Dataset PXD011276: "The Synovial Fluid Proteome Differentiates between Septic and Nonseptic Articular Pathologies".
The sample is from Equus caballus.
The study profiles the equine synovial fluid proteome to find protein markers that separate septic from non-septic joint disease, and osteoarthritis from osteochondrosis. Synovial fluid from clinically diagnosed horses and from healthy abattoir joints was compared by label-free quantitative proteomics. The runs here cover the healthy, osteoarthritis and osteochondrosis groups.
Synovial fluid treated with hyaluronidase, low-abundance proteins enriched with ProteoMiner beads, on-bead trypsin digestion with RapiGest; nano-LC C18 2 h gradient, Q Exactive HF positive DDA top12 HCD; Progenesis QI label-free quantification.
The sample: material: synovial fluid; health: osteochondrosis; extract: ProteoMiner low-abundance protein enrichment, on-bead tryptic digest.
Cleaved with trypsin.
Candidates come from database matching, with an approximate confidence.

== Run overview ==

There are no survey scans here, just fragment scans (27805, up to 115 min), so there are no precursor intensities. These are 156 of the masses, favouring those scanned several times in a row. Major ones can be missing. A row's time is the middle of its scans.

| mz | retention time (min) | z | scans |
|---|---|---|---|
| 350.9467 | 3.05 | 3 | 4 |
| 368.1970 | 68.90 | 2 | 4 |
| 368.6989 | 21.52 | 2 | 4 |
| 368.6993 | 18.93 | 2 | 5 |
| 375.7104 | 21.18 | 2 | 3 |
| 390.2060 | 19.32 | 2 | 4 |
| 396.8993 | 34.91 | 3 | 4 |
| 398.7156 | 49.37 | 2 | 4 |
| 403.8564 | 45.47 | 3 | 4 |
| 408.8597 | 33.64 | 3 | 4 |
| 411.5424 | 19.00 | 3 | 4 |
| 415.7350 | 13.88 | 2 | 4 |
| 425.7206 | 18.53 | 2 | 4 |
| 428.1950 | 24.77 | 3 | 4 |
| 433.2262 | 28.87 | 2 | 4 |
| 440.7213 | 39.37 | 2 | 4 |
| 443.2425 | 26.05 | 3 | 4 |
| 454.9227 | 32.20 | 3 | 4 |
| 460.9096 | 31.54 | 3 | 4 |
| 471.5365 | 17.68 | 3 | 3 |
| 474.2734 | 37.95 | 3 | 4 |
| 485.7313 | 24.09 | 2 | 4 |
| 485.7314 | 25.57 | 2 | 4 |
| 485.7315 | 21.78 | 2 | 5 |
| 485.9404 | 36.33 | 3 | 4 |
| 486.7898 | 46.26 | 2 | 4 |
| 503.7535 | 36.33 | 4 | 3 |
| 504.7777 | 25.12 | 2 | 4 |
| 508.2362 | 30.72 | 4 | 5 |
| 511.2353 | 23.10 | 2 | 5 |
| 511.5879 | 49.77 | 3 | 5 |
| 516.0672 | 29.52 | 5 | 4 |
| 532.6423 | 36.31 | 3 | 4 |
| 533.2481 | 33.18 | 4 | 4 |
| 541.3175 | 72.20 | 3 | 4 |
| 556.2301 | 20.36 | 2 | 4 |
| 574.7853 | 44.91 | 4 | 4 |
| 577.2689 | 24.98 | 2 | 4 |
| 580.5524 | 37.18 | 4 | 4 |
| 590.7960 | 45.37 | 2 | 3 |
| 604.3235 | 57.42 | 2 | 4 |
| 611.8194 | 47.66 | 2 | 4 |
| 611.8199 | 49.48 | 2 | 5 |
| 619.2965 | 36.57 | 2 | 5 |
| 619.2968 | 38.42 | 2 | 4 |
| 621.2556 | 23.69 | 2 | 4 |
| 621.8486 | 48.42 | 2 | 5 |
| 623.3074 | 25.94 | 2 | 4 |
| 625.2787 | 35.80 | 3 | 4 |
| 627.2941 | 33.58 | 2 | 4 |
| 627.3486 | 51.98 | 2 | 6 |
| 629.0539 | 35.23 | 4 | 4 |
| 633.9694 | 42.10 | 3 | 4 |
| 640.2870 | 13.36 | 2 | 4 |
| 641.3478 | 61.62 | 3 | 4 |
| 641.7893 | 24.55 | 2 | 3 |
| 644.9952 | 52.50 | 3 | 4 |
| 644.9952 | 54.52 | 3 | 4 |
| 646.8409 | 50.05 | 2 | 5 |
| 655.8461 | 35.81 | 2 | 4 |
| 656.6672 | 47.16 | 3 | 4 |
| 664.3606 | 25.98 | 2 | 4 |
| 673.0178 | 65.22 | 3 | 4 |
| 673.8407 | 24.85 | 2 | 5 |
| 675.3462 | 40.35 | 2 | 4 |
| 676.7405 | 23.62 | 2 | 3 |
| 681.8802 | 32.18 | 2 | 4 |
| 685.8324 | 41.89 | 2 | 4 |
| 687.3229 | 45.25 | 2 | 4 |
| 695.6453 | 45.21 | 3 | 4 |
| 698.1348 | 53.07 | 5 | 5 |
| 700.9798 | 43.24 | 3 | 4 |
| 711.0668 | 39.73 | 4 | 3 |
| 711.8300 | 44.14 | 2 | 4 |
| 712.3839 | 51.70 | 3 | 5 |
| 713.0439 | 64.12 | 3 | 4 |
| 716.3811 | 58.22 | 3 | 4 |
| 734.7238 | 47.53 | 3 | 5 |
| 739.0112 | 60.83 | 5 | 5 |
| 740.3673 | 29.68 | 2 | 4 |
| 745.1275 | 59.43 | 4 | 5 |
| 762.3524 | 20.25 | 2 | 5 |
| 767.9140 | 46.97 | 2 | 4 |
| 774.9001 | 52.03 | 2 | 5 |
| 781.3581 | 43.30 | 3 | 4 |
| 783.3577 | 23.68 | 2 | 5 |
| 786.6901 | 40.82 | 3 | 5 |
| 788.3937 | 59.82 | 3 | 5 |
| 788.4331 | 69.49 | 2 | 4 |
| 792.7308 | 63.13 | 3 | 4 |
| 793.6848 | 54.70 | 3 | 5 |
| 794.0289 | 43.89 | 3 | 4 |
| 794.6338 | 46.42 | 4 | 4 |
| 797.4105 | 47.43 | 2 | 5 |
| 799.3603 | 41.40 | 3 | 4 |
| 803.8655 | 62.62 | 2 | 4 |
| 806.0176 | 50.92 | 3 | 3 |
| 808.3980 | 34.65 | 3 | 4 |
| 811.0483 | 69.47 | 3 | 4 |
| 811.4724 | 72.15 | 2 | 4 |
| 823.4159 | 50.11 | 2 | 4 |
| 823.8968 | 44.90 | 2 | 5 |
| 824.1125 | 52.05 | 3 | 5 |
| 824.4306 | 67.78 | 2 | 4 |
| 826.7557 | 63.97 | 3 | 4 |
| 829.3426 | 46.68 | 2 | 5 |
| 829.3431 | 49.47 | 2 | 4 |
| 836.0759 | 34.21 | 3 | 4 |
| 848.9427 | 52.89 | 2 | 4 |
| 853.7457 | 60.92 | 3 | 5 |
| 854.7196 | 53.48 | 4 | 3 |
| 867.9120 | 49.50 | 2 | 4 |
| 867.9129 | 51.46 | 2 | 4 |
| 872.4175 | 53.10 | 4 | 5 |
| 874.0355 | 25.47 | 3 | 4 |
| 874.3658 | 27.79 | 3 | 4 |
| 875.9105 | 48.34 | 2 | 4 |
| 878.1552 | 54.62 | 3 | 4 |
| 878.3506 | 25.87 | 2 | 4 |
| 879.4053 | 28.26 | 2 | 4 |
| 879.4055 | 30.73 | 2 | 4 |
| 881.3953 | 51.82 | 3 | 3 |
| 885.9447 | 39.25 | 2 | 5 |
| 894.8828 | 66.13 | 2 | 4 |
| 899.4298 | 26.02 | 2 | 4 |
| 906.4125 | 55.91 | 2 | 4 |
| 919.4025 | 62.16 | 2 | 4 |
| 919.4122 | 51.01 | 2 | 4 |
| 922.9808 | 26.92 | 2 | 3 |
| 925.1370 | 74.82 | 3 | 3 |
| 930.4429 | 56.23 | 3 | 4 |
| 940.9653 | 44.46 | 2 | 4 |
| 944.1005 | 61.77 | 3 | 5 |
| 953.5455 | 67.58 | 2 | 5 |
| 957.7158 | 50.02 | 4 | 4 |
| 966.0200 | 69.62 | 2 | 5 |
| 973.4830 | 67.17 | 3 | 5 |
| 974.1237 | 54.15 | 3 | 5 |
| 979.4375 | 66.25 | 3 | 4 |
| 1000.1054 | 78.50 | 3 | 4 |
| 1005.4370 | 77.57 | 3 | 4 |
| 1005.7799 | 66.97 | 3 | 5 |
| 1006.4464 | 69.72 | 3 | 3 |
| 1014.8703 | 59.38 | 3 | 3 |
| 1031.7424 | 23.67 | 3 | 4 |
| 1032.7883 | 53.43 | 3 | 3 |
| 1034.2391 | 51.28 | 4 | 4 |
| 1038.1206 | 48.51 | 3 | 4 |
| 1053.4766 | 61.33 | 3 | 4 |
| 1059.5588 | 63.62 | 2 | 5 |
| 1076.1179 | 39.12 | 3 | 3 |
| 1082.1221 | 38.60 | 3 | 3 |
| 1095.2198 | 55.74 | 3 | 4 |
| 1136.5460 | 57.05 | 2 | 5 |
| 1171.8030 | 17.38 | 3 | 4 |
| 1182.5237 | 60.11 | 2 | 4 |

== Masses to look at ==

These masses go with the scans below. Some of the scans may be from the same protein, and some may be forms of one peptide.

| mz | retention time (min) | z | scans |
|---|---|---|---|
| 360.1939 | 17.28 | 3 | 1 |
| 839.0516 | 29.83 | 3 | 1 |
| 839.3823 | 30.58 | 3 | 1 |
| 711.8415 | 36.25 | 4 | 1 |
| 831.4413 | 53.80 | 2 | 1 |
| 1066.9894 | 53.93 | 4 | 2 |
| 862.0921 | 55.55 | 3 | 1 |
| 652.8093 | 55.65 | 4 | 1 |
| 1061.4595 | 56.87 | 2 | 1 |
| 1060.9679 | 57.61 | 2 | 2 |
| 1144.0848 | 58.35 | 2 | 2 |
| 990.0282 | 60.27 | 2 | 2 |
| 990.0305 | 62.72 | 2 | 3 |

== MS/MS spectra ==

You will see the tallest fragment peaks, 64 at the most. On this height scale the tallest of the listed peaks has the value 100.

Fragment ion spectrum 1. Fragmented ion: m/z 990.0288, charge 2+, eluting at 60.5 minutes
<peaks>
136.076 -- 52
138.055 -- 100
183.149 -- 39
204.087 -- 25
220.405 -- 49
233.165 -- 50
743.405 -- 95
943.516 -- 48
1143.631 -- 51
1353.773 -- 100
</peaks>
Leading candidate: LFDSYPITVTVPE[Carbamidomethyl]VVSR
Probability: 0.35
Alternatives: -
Peak labels: 136.076 -> imm Y, 233.165 -> a(2), 743.405 -> y(6), 943.516 -> y(8), 1143.631 -> y(10), 1353.773 -> y(12)

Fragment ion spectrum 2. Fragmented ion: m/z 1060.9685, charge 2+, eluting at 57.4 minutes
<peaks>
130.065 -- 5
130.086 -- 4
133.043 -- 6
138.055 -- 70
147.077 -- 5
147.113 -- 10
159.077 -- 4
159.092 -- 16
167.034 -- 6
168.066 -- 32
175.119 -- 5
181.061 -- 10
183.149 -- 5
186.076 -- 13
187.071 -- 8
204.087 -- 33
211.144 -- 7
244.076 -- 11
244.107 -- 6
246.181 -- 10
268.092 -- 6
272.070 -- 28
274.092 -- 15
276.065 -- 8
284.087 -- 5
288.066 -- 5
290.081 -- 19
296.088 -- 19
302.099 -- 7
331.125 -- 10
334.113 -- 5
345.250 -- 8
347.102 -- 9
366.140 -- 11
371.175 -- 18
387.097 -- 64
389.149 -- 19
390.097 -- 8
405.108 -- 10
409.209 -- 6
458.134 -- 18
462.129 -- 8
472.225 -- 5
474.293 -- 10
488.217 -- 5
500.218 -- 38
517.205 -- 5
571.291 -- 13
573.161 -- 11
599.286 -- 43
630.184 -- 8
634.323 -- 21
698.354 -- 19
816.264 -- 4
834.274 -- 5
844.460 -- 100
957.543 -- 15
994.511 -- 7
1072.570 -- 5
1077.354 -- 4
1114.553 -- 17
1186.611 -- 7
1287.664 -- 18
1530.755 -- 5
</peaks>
Leading candidate: EC[Carbamidomethyl]DADGWTNDIPLC[Carbamidomethyl]EVVK
Probability: 0.99
Alternatives: -
Peak labels: 130.086 -> y(1)-NH3, 133.043 -> imm C(cam), 147.113 -> y(1), 159.077 -> int(DA-CO), 159.092 -> imm W, 183.149 -> int(IP-CO), 187.071 -> int(DA), 211.144 -> int(IP), 244.107 -> int(GW), 246.181 -> y(2), 272.070 -> b(2)-H2O, 276.065 -> int(C[Carbamidomethyl]D), 290.081 -> b(2), 302.099 -> int(DAD), 331.125 -> int(TND), 345.250 -> y(3), 347.102 -> int(C[Carbamidomethyl]DA), 371.175 -> int(PLC[Carbamidomethyl]), 387.097 -> b(3)-H2O, 389.149 -> int(C[Carbamidomethyl]EV), 405.108 -> b(3), 458.134 -> b(4)-H2O, 462.129 -> int(C[Carbamidomethyl]DAD), 474.293 -> y(4), 488.217 -> int(C[Carbamidomethyl]EVV), 500.218 -> int(PLC[Carbamidomethyl]E), 517.205 -> int(WTND), 573.161 -> b(5)-H2O, 599.286 -> int(PLC[Carbamidomethyl]EV), 630.184 -> b(6)-H2O, 634.323 -> y(5), 698.354 -> int(PLC[Carbamidomethyl]EVV), 816.264 -> b(7)-H2O, 834.274 -> b(7), 844.460 -> y(7), 957.543 -> y(8), 1072.570 -> y(9), 1186.611 -> y(10), 1287.664 -> y(11), 1530.755 -> y(13)

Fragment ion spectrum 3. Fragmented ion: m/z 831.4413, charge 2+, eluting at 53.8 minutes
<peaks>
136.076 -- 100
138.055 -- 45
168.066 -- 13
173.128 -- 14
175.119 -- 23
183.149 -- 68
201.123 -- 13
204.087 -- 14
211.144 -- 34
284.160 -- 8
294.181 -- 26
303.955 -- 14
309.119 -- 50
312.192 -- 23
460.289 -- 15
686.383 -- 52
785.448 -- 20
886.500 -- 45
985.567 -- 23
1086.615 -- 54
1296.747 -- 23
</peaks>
Leading candidate: DSYPITVTVPEVVSR
Probability: 0.99
Alternatives: -
Peak labels: 136.076 -> imm Y, 173.128 -> int(TV-CO), 175.119 -> y(1), 183.149 -> int(PI-CO), 201.123 -> int(TV), 211.144 -> int(PI), 294.181 -> int(PIT-H2O), 312.192 -> int(PIT), 460.289 -> y(4), 686.383 -> y(6), 785.448 -> y(7), 886.500 -> y(8), 985.567 -> y(9), 1086.615 -> y(10), 1296.747 -> y(12)

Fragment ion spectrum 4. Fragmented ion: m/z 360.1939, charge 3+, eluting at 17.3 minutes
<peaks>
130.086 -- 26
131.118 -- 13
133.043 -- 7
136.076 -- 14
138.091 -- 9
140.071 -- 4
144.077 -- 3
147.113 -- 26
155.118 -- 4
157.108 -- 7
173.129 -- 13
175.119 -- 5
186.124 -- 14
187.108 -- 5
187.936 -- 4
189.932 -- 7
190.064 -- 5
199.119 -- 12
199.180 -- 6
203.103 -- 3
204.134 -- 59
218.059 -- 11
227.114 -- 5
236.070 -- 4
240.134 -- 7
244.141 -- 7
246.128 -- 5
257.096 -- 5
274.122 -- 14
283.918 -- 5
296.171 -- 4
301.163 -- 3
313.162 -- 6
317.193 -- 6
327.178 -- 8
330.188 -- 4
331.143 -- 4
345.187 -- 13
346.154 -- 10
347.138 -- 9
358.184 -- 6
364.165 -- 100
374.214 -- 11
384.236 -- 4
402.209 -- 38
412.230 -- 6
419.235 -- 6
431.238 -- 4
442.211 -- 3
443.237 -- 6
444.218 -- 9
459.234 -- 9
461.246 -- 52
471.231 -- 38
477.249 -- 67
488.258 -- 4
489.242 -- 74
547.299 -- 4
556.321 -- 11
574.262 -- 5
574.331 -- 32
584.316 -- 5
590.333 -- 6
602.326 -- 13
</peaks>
Leading candidate: RSTGSIIC[Carbamidomethyl]GK
Probability: 0.99
Alternatives: -
Peak labels: 130.086 -> y(1)-NH3, 133.043 -> imm C(cam), 147.113 -> y(1), 186.124 -> y(2)-H2O, 187.108 -> y(2)-NH3, 190.064 -> int(C[Carbamidomethyl]G-CO), 204.134 -> y(2), 218.059 -> int(C[Carbamidomethyl]G), 227.114 -> b(2)-NH3, 244.141 -> b(2), 246.128 -> int(IC[Carbamidomethyl]-CO), 274.122 -> int(IC[Carbamidomethyl]), 317.193 -> a(3), 327.178 -> b(3)-H2O, 331.143 -> int(IC[Carbamidomethyl]G), 345.187 -> b(3), 346.154 -> y(3)-H2O, 347.138 -> y(3)-NH3, 364.165 -> y(3), 374.214 -> a(4), 402.209 -> b(4), 461.246 -> a(5), 471.231 -> b(5)-H2O, 477.249 -> y(4), 489.242 -> b(5), 574.331 -> a(6), 584.316 -> b(6)-H2O, 590.333 -> y(5), 602.326 -> b(6)

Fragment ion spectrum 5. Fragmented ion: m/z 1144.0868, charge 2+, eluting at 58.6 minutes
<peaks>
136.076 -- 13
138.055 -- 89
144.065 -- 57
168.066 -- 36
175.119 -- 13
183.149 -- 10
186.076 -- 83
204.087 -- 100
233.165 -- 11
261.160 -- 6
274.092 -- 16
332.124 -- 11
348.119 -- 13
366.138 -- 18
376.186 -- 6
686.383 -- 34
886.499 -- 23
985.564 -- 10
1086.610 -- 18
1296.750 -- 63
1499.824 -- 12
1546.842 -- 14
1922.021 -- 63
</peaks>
Leading candidate: LFDSYPITVTVPEVVSR plus O-linked sugar of composition HexNAc1Hex1 (+365.132 Da), site not determined
Probability: 0.90
Alternatives: -
Peak labels: 136.076 -> imm Y, 138.055 -> HexNAc fragment oxonium, 144.065 -> HexNAc fragment oxonium, 168.066 -> HexNAc-2H2O oxonium, 175.119 -> y(1), 186.076 -> HexNAc-H2O oxonium, 204.087 -> HexNAc oxonium, 233.165 -> a(2), 261.160 -> b(2), 366.138 -> HexHexNAc oxonium, 376.186 -> b(3), 686.383 -> y(6), 886.499 -> y(8), 985.564 -> y(9), 1086.610 -> y(10), 1296.750 -> y(12), 1546.842 -> y(14), 1922.021 -> Y0

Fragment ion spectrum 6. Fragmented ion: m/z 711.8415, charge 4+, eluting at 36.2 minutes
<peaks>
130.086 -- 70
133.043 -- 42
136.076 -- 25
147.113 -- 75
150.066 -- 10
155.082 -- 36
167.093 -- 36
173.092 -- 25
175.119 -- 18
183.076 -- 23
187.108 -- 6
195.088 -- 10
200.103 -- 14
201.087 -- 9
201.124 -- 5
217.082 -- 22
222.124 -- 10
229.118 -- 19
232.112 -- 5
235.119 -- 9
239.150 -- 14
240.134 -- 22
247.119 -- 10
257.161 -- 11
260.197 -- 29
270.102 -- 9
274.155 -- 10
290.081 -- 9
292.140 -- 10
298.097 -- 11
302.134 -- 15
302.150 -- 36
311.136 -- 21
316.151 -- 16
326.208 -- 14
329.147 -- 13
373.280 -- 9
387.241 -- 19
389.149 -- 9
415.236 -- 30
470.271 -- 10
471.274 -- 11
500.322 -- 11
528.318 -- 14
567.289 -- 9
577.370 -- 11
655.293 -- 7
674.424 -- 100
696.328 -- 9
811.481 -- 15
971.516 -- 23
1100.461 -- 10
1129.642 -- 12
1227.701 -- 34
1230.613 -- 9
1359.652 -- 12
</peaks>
Leading candidate: EAQKQEYGHSEVVEC[Carbamidomethyl]VC[Carbamidomethyl]HPGFLLK
Probability: 0.90
Alternatives: -
Peak labels: 130.086 -> y(1)-NH3, 133.043 -> imm C(cam), 136.076 -> imm Y, 147.113 -> y(1), 155.082 -> int(PG), 167.093 -> int(GH-CO), 173.092 -> a(2), 183.076 -> b(2)-H2O, 195.088 -> int(GH), 200.103 -> int(AQ), 201.087 -> b(2), 201.124 -> int(EV-CO), 217.082 -> int(SE), 229.118 -> int(EV), 235.119 -> int(HP), 257.161 -> int(QK), 260.197 -> y(2), 270.102 -> int(C[Carbamidomethyl]H-CO), 290.081 -> int(EC[Carbamidomethyl]), 292.140 -> int(HPG), 298.097 -> int(C[Carbamidomethyl]H), 302.150 -> int(PGF), 311.136 -> b(3)-H2O, 316.151 -> int(SEV), 329.147 -> b(3), 373.280 -> y(3), 389.149 -> int(VEC[Carbamidomethyl]), 415.236 -> int(PGFL), 528.318 -> int(PGFLL), 567.289 -> b(5)-H2O, 577.370 -> y(5), 674.424 -> y(6), 696.328 -> b(6)-H2O, 811.481 -> y(7), 971.516 -> y(8), 1230.613 -> y(10), 1359.652 -> y(11)

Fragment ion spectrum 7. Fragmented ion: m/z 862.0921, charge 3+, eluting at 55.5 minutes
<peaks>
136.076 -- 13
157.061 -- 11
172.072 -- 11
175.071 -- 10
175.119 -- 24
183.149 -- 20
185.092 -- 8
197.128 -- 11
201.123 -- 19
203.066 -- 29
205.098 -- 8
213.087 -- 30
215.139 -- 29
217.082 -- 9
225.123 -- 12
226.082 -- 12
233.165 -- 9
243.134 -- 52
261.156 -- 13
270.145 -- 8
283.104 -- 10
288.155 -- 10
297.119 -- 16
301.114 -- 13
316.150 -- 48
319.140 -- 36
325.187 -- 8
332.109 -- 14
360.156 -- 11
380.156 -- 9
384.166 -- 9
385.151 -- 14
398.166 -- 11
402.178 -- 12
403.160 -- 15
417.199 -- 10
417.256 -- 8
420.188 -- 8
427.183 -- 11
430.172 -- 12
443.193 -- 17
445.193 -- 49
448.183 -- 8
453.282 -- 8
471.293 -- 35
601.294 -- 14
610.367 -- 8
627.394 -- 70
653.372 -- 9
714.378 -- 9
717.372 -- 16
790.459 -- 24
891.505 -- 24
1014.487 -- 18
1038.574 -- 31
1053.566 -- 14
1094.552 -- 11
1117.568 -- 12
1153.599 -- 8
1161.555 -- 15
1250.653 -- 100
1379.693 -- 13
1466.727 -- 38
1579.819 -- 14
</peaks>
Leading candidate: SDIEIENGFISEPDFTYPLNKR
Probability: 0.99
Alternatives: -
Peak labels: 136.076 -> imm Y, 172.072 -> int(NG), 175.071 -> a(2), 175.119 -> y(1), 185.092 -> int(PD-CO), 201.123 -> int(IS), 203.066 -> b(2), 205.098 -> int(GF), 213.087 -> int(PD), 215.139 -> int(IE-CO), 217.082 -> int(SE), 225.123 -> int(IE-H2O), 243.134 -> int(IE), 283.104 -> int(ENG-H2O), 288.155 -> a(3), 301.114 -> int(ENG), 316.150 -> b(3), 319.140 -> int(NGF), 325.187 -> int(PLN), 360.156 -> int(PDF), 417.199 -> a(4), 417.256 -> y(3), 427.183 -> b(4)-H2O, 445.193 -> b(4), 448.183 -> int(ENGF), 453.282 -> int(PLNK), 610.367 -> y(5)-NH3, 627.394 -> y(5), 790.459 -> y(6), 891.505 -> y(7), 1038.574 -> y(8), 1153.599 -> y(9), 1250.653 -> y(10), 1379.693 -> y(11), 1466.727 -> y(12), 1579.819 -> y(13)

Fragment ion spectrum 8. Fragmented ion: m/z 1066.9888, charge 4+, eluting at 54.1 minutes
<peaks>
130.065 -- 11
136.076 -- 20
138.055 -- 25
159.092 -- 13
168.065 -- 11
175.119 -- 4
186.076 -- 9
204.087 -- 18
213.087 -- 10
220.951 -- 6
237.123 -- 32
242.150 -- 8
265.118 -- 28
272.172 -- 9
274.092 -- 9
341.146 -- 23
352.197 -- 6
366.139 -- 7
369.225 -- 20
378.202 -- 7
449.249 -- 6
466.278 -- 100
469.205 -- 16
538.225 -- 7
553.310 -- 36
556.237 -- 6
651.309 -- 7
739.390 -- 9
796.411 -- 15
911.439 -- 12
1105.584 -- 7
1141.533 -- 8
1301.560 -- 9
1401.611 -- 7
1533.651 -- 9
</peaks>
Leading candidate: TYLQGESVKVEC[Carbamidomethyl]YSGYSLPDQQSLMTC[Carbamidomethyl]TENGWSPPPR
Probability: 0.90
Alternatives: -
Peak labels: 136.076 -> imm Y, 159.092 -> imm W, 175.119 -> y(1), 213.087 -> int(PD), 237.123 -> a(2), 242.150 -> int(LQ), 265.118 -> b(2), 272.172 -> y(2), 341.146 -> int(PDQ), 352.197 -> y(3)-NH3, 369.225 -> y(3), 378.202 -> b(3), 449.249 -> y(4)-NH3, 466.278 -> y(4), 469.205 -> int(PDQQ), 553.310 -> y(5), 556.237 -> int(PDQQS), 739.390 -> y(6), 796.411 -> y(7), 1105.584 -> b(10), 1401.611 -> y(12)

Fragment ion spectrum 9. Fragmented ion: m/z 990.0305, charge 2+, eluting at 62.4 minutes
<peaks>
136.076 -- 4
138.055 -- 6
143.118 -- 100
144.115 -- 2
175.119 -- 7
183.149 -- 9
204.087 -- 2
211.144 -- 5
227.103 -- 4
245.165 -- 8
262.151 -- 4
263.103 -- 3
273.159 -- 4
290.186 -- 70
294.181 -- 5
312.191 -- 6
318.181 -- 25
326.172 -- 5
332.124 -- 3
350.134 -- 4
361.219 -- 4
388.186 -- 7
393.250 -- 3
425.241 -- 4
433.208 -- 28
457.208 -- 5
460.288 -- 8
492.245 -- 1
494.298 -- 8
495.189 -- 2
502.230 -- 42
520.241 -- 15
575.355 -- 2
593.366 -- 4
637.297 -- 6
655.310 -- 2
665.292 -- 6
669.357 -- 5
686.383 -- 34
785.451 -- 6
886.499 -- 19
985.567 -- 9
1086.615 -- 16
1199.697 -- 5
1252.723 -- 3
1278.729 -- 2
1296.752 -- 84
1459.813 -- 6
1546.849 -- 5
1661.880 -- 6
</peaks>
Against scan 3, this peptide measures about 317.18 Da heavier. Shared peaks include that scan's y(1), y(4), y(6), y(7), y(8), y(9), y(10) and y(12).
Leading candidate: [Carbamidomethyl]-LFDSYPITVTVPEVVSR
Probability: 0.70
Alternatives: -
Peak labels: 136.076 -> imm Y, 143.118 -> a(1), 175.119 -> y(1), 183.149 -> int(PI-CO), 211.144 -> int(PI), 227.103 -> int(PE), 262.151 -> y(2), 263.103 -> int(FD), 290.186 -> a(2), 294.181 -> int(PIT-H2O), 312.191 -> int(PIT), 318.181 -> b(2), 326.172 -> int(VPE), 332.124 -> int(FDS-H2O), 350.134 -> int(FDS), 361.219 -> y(3), 425.241 -> int(VPEV), 433.208 -> b(3), 460.288 -> y(4), 492.245 -> a(4), 502.230 -> b(4)-H2O, 520.241 -> b(4), 665.292 -> b(5)-H2O, 669.357 -> y(6)-NH3, 686.383 -> y(6), 785.451 -> y(7), 886.499 -> y(8), 985.567 -> y(9), 1086.615 -> y(10), 1199.697 -> y(11), 1296.752 -> y(12), 1459.813 -> y(13), 1546.849 -> y(14), 1661.880 -> y(15)

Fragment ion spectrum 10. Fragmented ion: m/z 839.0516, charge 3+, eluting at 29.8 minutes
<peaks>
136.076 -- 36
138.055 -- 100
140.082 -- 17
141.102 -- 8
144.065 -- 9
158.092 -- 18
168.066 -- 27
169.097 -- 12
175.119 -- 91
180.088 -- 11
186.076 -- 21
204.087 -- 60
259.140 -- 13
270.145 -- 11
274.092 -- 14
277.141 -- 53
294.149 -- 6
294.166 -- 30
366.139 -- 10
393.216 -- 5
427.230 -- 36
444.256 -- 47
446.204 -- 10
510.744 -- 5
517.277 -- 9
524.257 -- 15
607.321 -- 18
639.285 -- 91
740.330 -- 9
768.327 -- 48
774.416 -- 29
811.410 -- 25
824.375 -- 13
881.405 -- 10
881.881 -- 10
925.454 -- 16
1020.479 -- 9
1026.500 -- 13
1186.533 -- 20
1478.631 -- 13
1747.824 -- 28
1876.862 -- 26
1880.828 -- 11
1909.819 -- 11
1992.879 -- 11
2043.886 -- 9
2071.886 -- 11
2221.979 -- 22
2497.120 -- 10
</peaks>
Leading candidate: HRTEDEIRYEC[Carbamidomethyl]TNGFYPATR
Probability: 0.99
Alternatives: -
Peak labels: 136.076 -> imm Y, 141.102 -> int(PA-CO), 158.092 -> y(1)-NH3, 169.097 -> int(PA), 175.119 -> y(1), 259.140 -> y(2)-NH3, 270.145 -> int(PAT), 277.141 -> b(2)-NH3, 294.166 -> b(2), 427.230 -> y(4)-NH3, 444.256 -> y(4), 510.744 -> b(8)-NH3++, 524.257 -> b(4), 607.321 -> y(5), 639.285 -> b(5), 740.330 -> a(6), 768.327 -> b(6), 811.410 -> y(7), 881.405 -> b(7), 925.454 -> y(8), 1020.479 -> b(8)-NH3, 1026.500 -> y(9), 1186.533 -> y(10), 1478.631 -> y(12), 1747.824 -> y(14), 1876.862 -> y(15), 2043.886 -> a(16), 2071.886 -> b(16), 2221.979 -> y(18)

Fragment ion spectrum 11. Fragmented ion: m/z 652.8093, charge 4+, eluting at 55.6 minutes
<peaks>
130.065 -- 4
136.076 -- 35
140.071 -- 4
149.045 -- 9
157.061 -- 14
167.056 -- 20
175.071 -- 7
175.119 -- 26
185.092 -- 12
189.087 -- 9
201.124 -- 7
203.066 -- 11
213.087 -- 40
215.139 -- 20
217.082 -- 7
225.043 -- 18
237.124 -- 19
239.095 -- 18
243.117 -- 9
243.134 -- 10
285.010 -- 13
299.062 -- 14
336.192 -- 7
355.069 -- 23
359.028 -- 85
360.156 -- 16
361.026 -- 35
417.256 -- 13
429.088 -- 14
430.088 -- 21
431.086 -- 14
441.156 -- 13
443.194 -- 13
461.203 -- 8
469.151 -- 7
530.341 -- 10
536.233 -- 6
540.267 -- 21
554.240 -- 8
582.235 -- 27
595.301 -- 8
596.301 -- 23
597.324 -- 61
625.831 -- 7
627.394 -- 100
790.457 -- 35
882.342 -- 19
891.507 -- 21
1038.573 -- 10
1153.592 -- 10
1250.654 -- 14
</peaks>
Compared with scan 7, this peptide measures about 23.95 Da heavier. The peaks in common include that scan's y(1), y(3), y(5), y(6), y(7), y(8), y(9) and y(10). Moved by the same mass: that scan's b(4) to 469.151.
Leading candidate: SDIEIENGFISEPDFTYPLNKR plus an aluminium ion in place of three protons (+23.958 Da), site not determined
Probability: 0.90
Alternatives: -
Peak labels: 136.076 -> imm Y, 175.071 -> a(2), 175.119 -> y(1), 203.066 -> b(2), 360.156 -> int(PDF), 417.256 -> y(3), 441.156 -> a(4), 461.203 -> int(PDFT), 469.151 -> b(4), 530.341 -> y(4), 554.240 -> a(5), 582.235 -> b(5), 595.301 -> y(15)+++, 625.831 -> y(10)++, 627.394 -> y(5), 790.457 -> y(6), 882.342 -> b(8), 891.507 -> y(7), 1038.573 -> y(8), 1153.592 -> y(9), 1250.654 -> y(10)

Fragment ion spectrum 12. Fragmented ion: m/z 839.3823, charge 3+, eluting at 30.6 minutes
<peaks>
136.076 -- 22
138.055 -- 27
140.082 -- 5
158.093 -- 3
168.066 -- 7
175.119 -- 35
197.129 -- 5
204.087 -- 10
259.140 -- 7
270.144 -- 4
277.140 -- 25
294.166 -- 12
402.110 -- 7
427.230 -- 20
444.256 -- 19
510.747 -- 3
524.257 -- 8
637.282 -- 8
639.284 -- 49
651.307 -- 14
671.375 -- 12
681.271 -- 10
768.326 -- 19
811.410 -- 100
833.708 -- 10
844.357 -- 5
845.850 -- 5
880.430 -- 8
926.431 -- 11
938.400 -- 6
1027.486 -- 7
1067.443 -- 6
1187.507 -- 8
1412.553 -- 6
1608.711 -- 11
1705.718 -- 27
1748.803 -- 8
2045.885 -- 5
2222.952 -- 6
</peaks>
Compared with scan 10, this peptide measures about 0.99 Da heavier. Shared peaks include scan 10's b(2), b(4), b(5), b(6), y(1), y(4) and y(7). Shifted by that mass: scan 10's y(8) to 926.431, y(9) to 1027.486, y(10) to 1187.507, y(14) to 1748.803, y(18) to 2222.952.
Leading candidate: HRTEDEIRYEC[Carbamidomethyl]TN[Deamidated]GFYPATR
Probability: 0.99
Alternatives: -
Peak labels: 136.076 -> imm Y, 158.093 -> y(1)-NH3, 175.119 -> y(1), 259.140 -> y(2)-NH3, 270.144 -> int(PAT), 277.140 -> b(2)-NH3, 294.166 -> b(2), 427.230 -> y(4)-NH3, 444.256 -> y(4), 510.747 -> b(8)-NH3++, 524.257 -> b(4), 639.284 -> b(5), 768.326 -> b(6), 811.410 -> y(7), 833.708 -> precursor-NH3+++, 844.357 -> b(13)-H2O++, 926.431 -> y(8), 1027.486 -> y(9), 1187.507 -> y(10), 1705.718 -> b(13), 1748.803 -> y(14), 2222.952 -> y(18)

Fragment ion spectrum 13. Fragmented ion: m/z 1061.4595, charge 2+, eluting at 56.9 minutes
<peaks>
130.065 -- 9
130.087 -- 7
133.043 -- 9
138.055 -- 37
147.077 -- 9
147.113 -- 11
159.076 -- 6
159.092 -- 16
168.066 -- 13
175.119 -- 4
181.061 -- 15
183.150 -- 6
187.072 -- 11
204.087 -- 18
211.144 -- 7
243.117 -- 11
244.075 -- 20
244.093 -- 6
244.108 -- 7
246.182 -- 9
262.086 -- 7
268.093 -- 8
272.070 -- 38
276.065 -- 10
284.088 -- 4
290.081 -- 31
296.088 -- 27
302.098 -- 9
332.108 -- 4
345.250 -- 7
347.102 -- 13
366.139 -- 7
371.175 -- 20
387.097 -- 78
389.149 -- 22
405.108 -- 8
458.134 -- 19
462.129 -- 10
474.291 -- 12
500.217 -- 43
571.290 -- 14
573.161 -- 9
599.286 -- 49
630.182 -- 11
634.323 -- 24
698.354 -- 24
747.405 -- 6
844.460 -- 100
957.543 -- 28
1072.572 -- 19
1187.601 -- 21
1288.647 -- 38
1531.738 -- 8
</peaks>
Relative to scan 2, this peptide measures about 0.98 Da heavier. Recurring here: that scan's y(1), y(2), y(3), y(4), y(5), y(7), y(8) and y(9). Shifted by that mass: scan 2's y(10) to 1187.601, y(11) to 1288.647, y(13) to 1531.738.
Leading candidate: EC[Carbamidomethyl]DADGWTN[Deamidated]DIPLC[Carbamidomethyl]EVVK
Probability: 0.99
Alternatives: -
Peak labels: 130.087 -> y(1)-NH3, 133.043 -> imm C(cam), 147.113 -> y(1), 159.076 -> int(DA-CO), 159.092 -> imm W, 183.150 -> int(IP-CO), 187.072 -> int(DA), 211.144 -> int(IP), 244.093 -> int(ADG), 244.108 -> int(GW), 246.182 -> y(2), 262.086 -> a(2), 272.070 -> b(2)-H2O, 276.065 -> int(C[Carbamidomethyl]D), 290.081 -> b(2), 302.098 -> int(DAD), 332.108 -> int(TN[Deamidated]D), 345.250 -> y(3), 347.102 -> int(C[Carbamidomethyl]DA), 371.175 -> int(PLC[Carbamidomethyl]), 387.097 -> b(3)-H2O, 389.149 -> int(C[Carbamidomethyl]EV), 405.108 -> b(3), 458.134 -> b(4)-H2O, 462.129 -> int(C[Carbamidomethyl]DAD), 474.291 -> y(4), 500.217 -> int(PLC[Carbamidomethyl]E), 573.161 -> b(5)-H2O, 599.286 -> int(PLC[Carbamidomethyl]EV), 630.182 -> b(6)-H2O, 634.323 -> y(5), 698.354 -> int(PLC[Carbamidomethyl]EVV), 747.405 -> y(6), 844.460 -> y(7), 957.543 -> y(8), 1072.572 -> y(9), 1187.601 -> y(10), 1288.647 -> y(11), 1531.738 -> y(13)

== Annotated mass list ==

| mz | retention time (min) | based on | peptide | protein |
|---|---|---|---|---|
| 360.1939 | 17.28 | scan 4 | RSTGSIIC[Carbamidomethyl]GK | CFH |
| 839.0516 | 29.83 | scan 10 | HRTEDEIRYEC[Carbamidomethyl]TNGFYPATR | CFH |
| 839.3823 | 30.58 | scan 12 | HRTEDEIRYEC[Carbamidomethyl]TN[Deamidated]GFYPATR | CFH |
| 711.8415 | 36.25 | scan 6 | EAQKQEYGHSEVVEC[Carbamidomethyl]VC[Carbamidomethyl]HPGFLLK | CFH |
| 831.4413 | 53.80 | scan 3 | DSYPITVTVPEVVSR | CLU |
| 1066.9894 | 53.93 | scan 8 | TYLQGESVKVEC[Carbamidomethyl]YSGYSLPDQQSLMTC[Carbamidomethyl]TENGWSPPPR | CFH |
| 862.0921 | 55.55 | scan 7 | SDIEIENGFISEPDFTYPLNKR | CFH |
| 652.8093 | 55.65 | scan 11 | SDIEIENGFISEPDFTYPLNKR and an aluminium ion in place of three protons (+23.958 Da), position not fixed by the fragments | CFH |
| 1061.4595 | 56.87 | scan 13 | EC[Carbamidomethyl]DADGWTN[Deamidated]DIPLC[Carbamidomethyl]EVVK | CFH |
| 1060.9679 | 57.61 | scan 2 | EC[Carbamidomethyl]DADGWTNDIPLC[Carbamidomethyl]EVVK | CFH |
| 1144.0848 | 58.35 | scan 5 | LFDSYPITVTVPEVVSR plus O-linked sugar of composition HexNAc1Hex1 (+365.132 Da), site not determined | CLU |
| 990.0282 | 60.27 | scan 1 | LFDSYPITVTVPE[Carbamidomethyl]VVSR (only a guess) | CLU, if the peptide is right |
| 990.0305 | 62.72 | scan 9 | [Carbamidomethyl]-LFDSYPITVTVPEVVSR (uncertain) | CLU, if the peptide is right |

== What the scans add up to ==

- Scans 2, 4, 6, 7, 8, 10, 11, 12 and 13: 6 peptides of Complement factor H (CFH, F7E3H8). These scans cover residues 136-153, 292-311, 413-449, 459-480, 554-563 and 651-674 of its 1192 residues.
- Scans 3 and 5: 2 peptides of Clusterin (CLU, Q29482). These scans cover residues 409-425 of its 449 residues. Scans 1 and 9 may belong here too.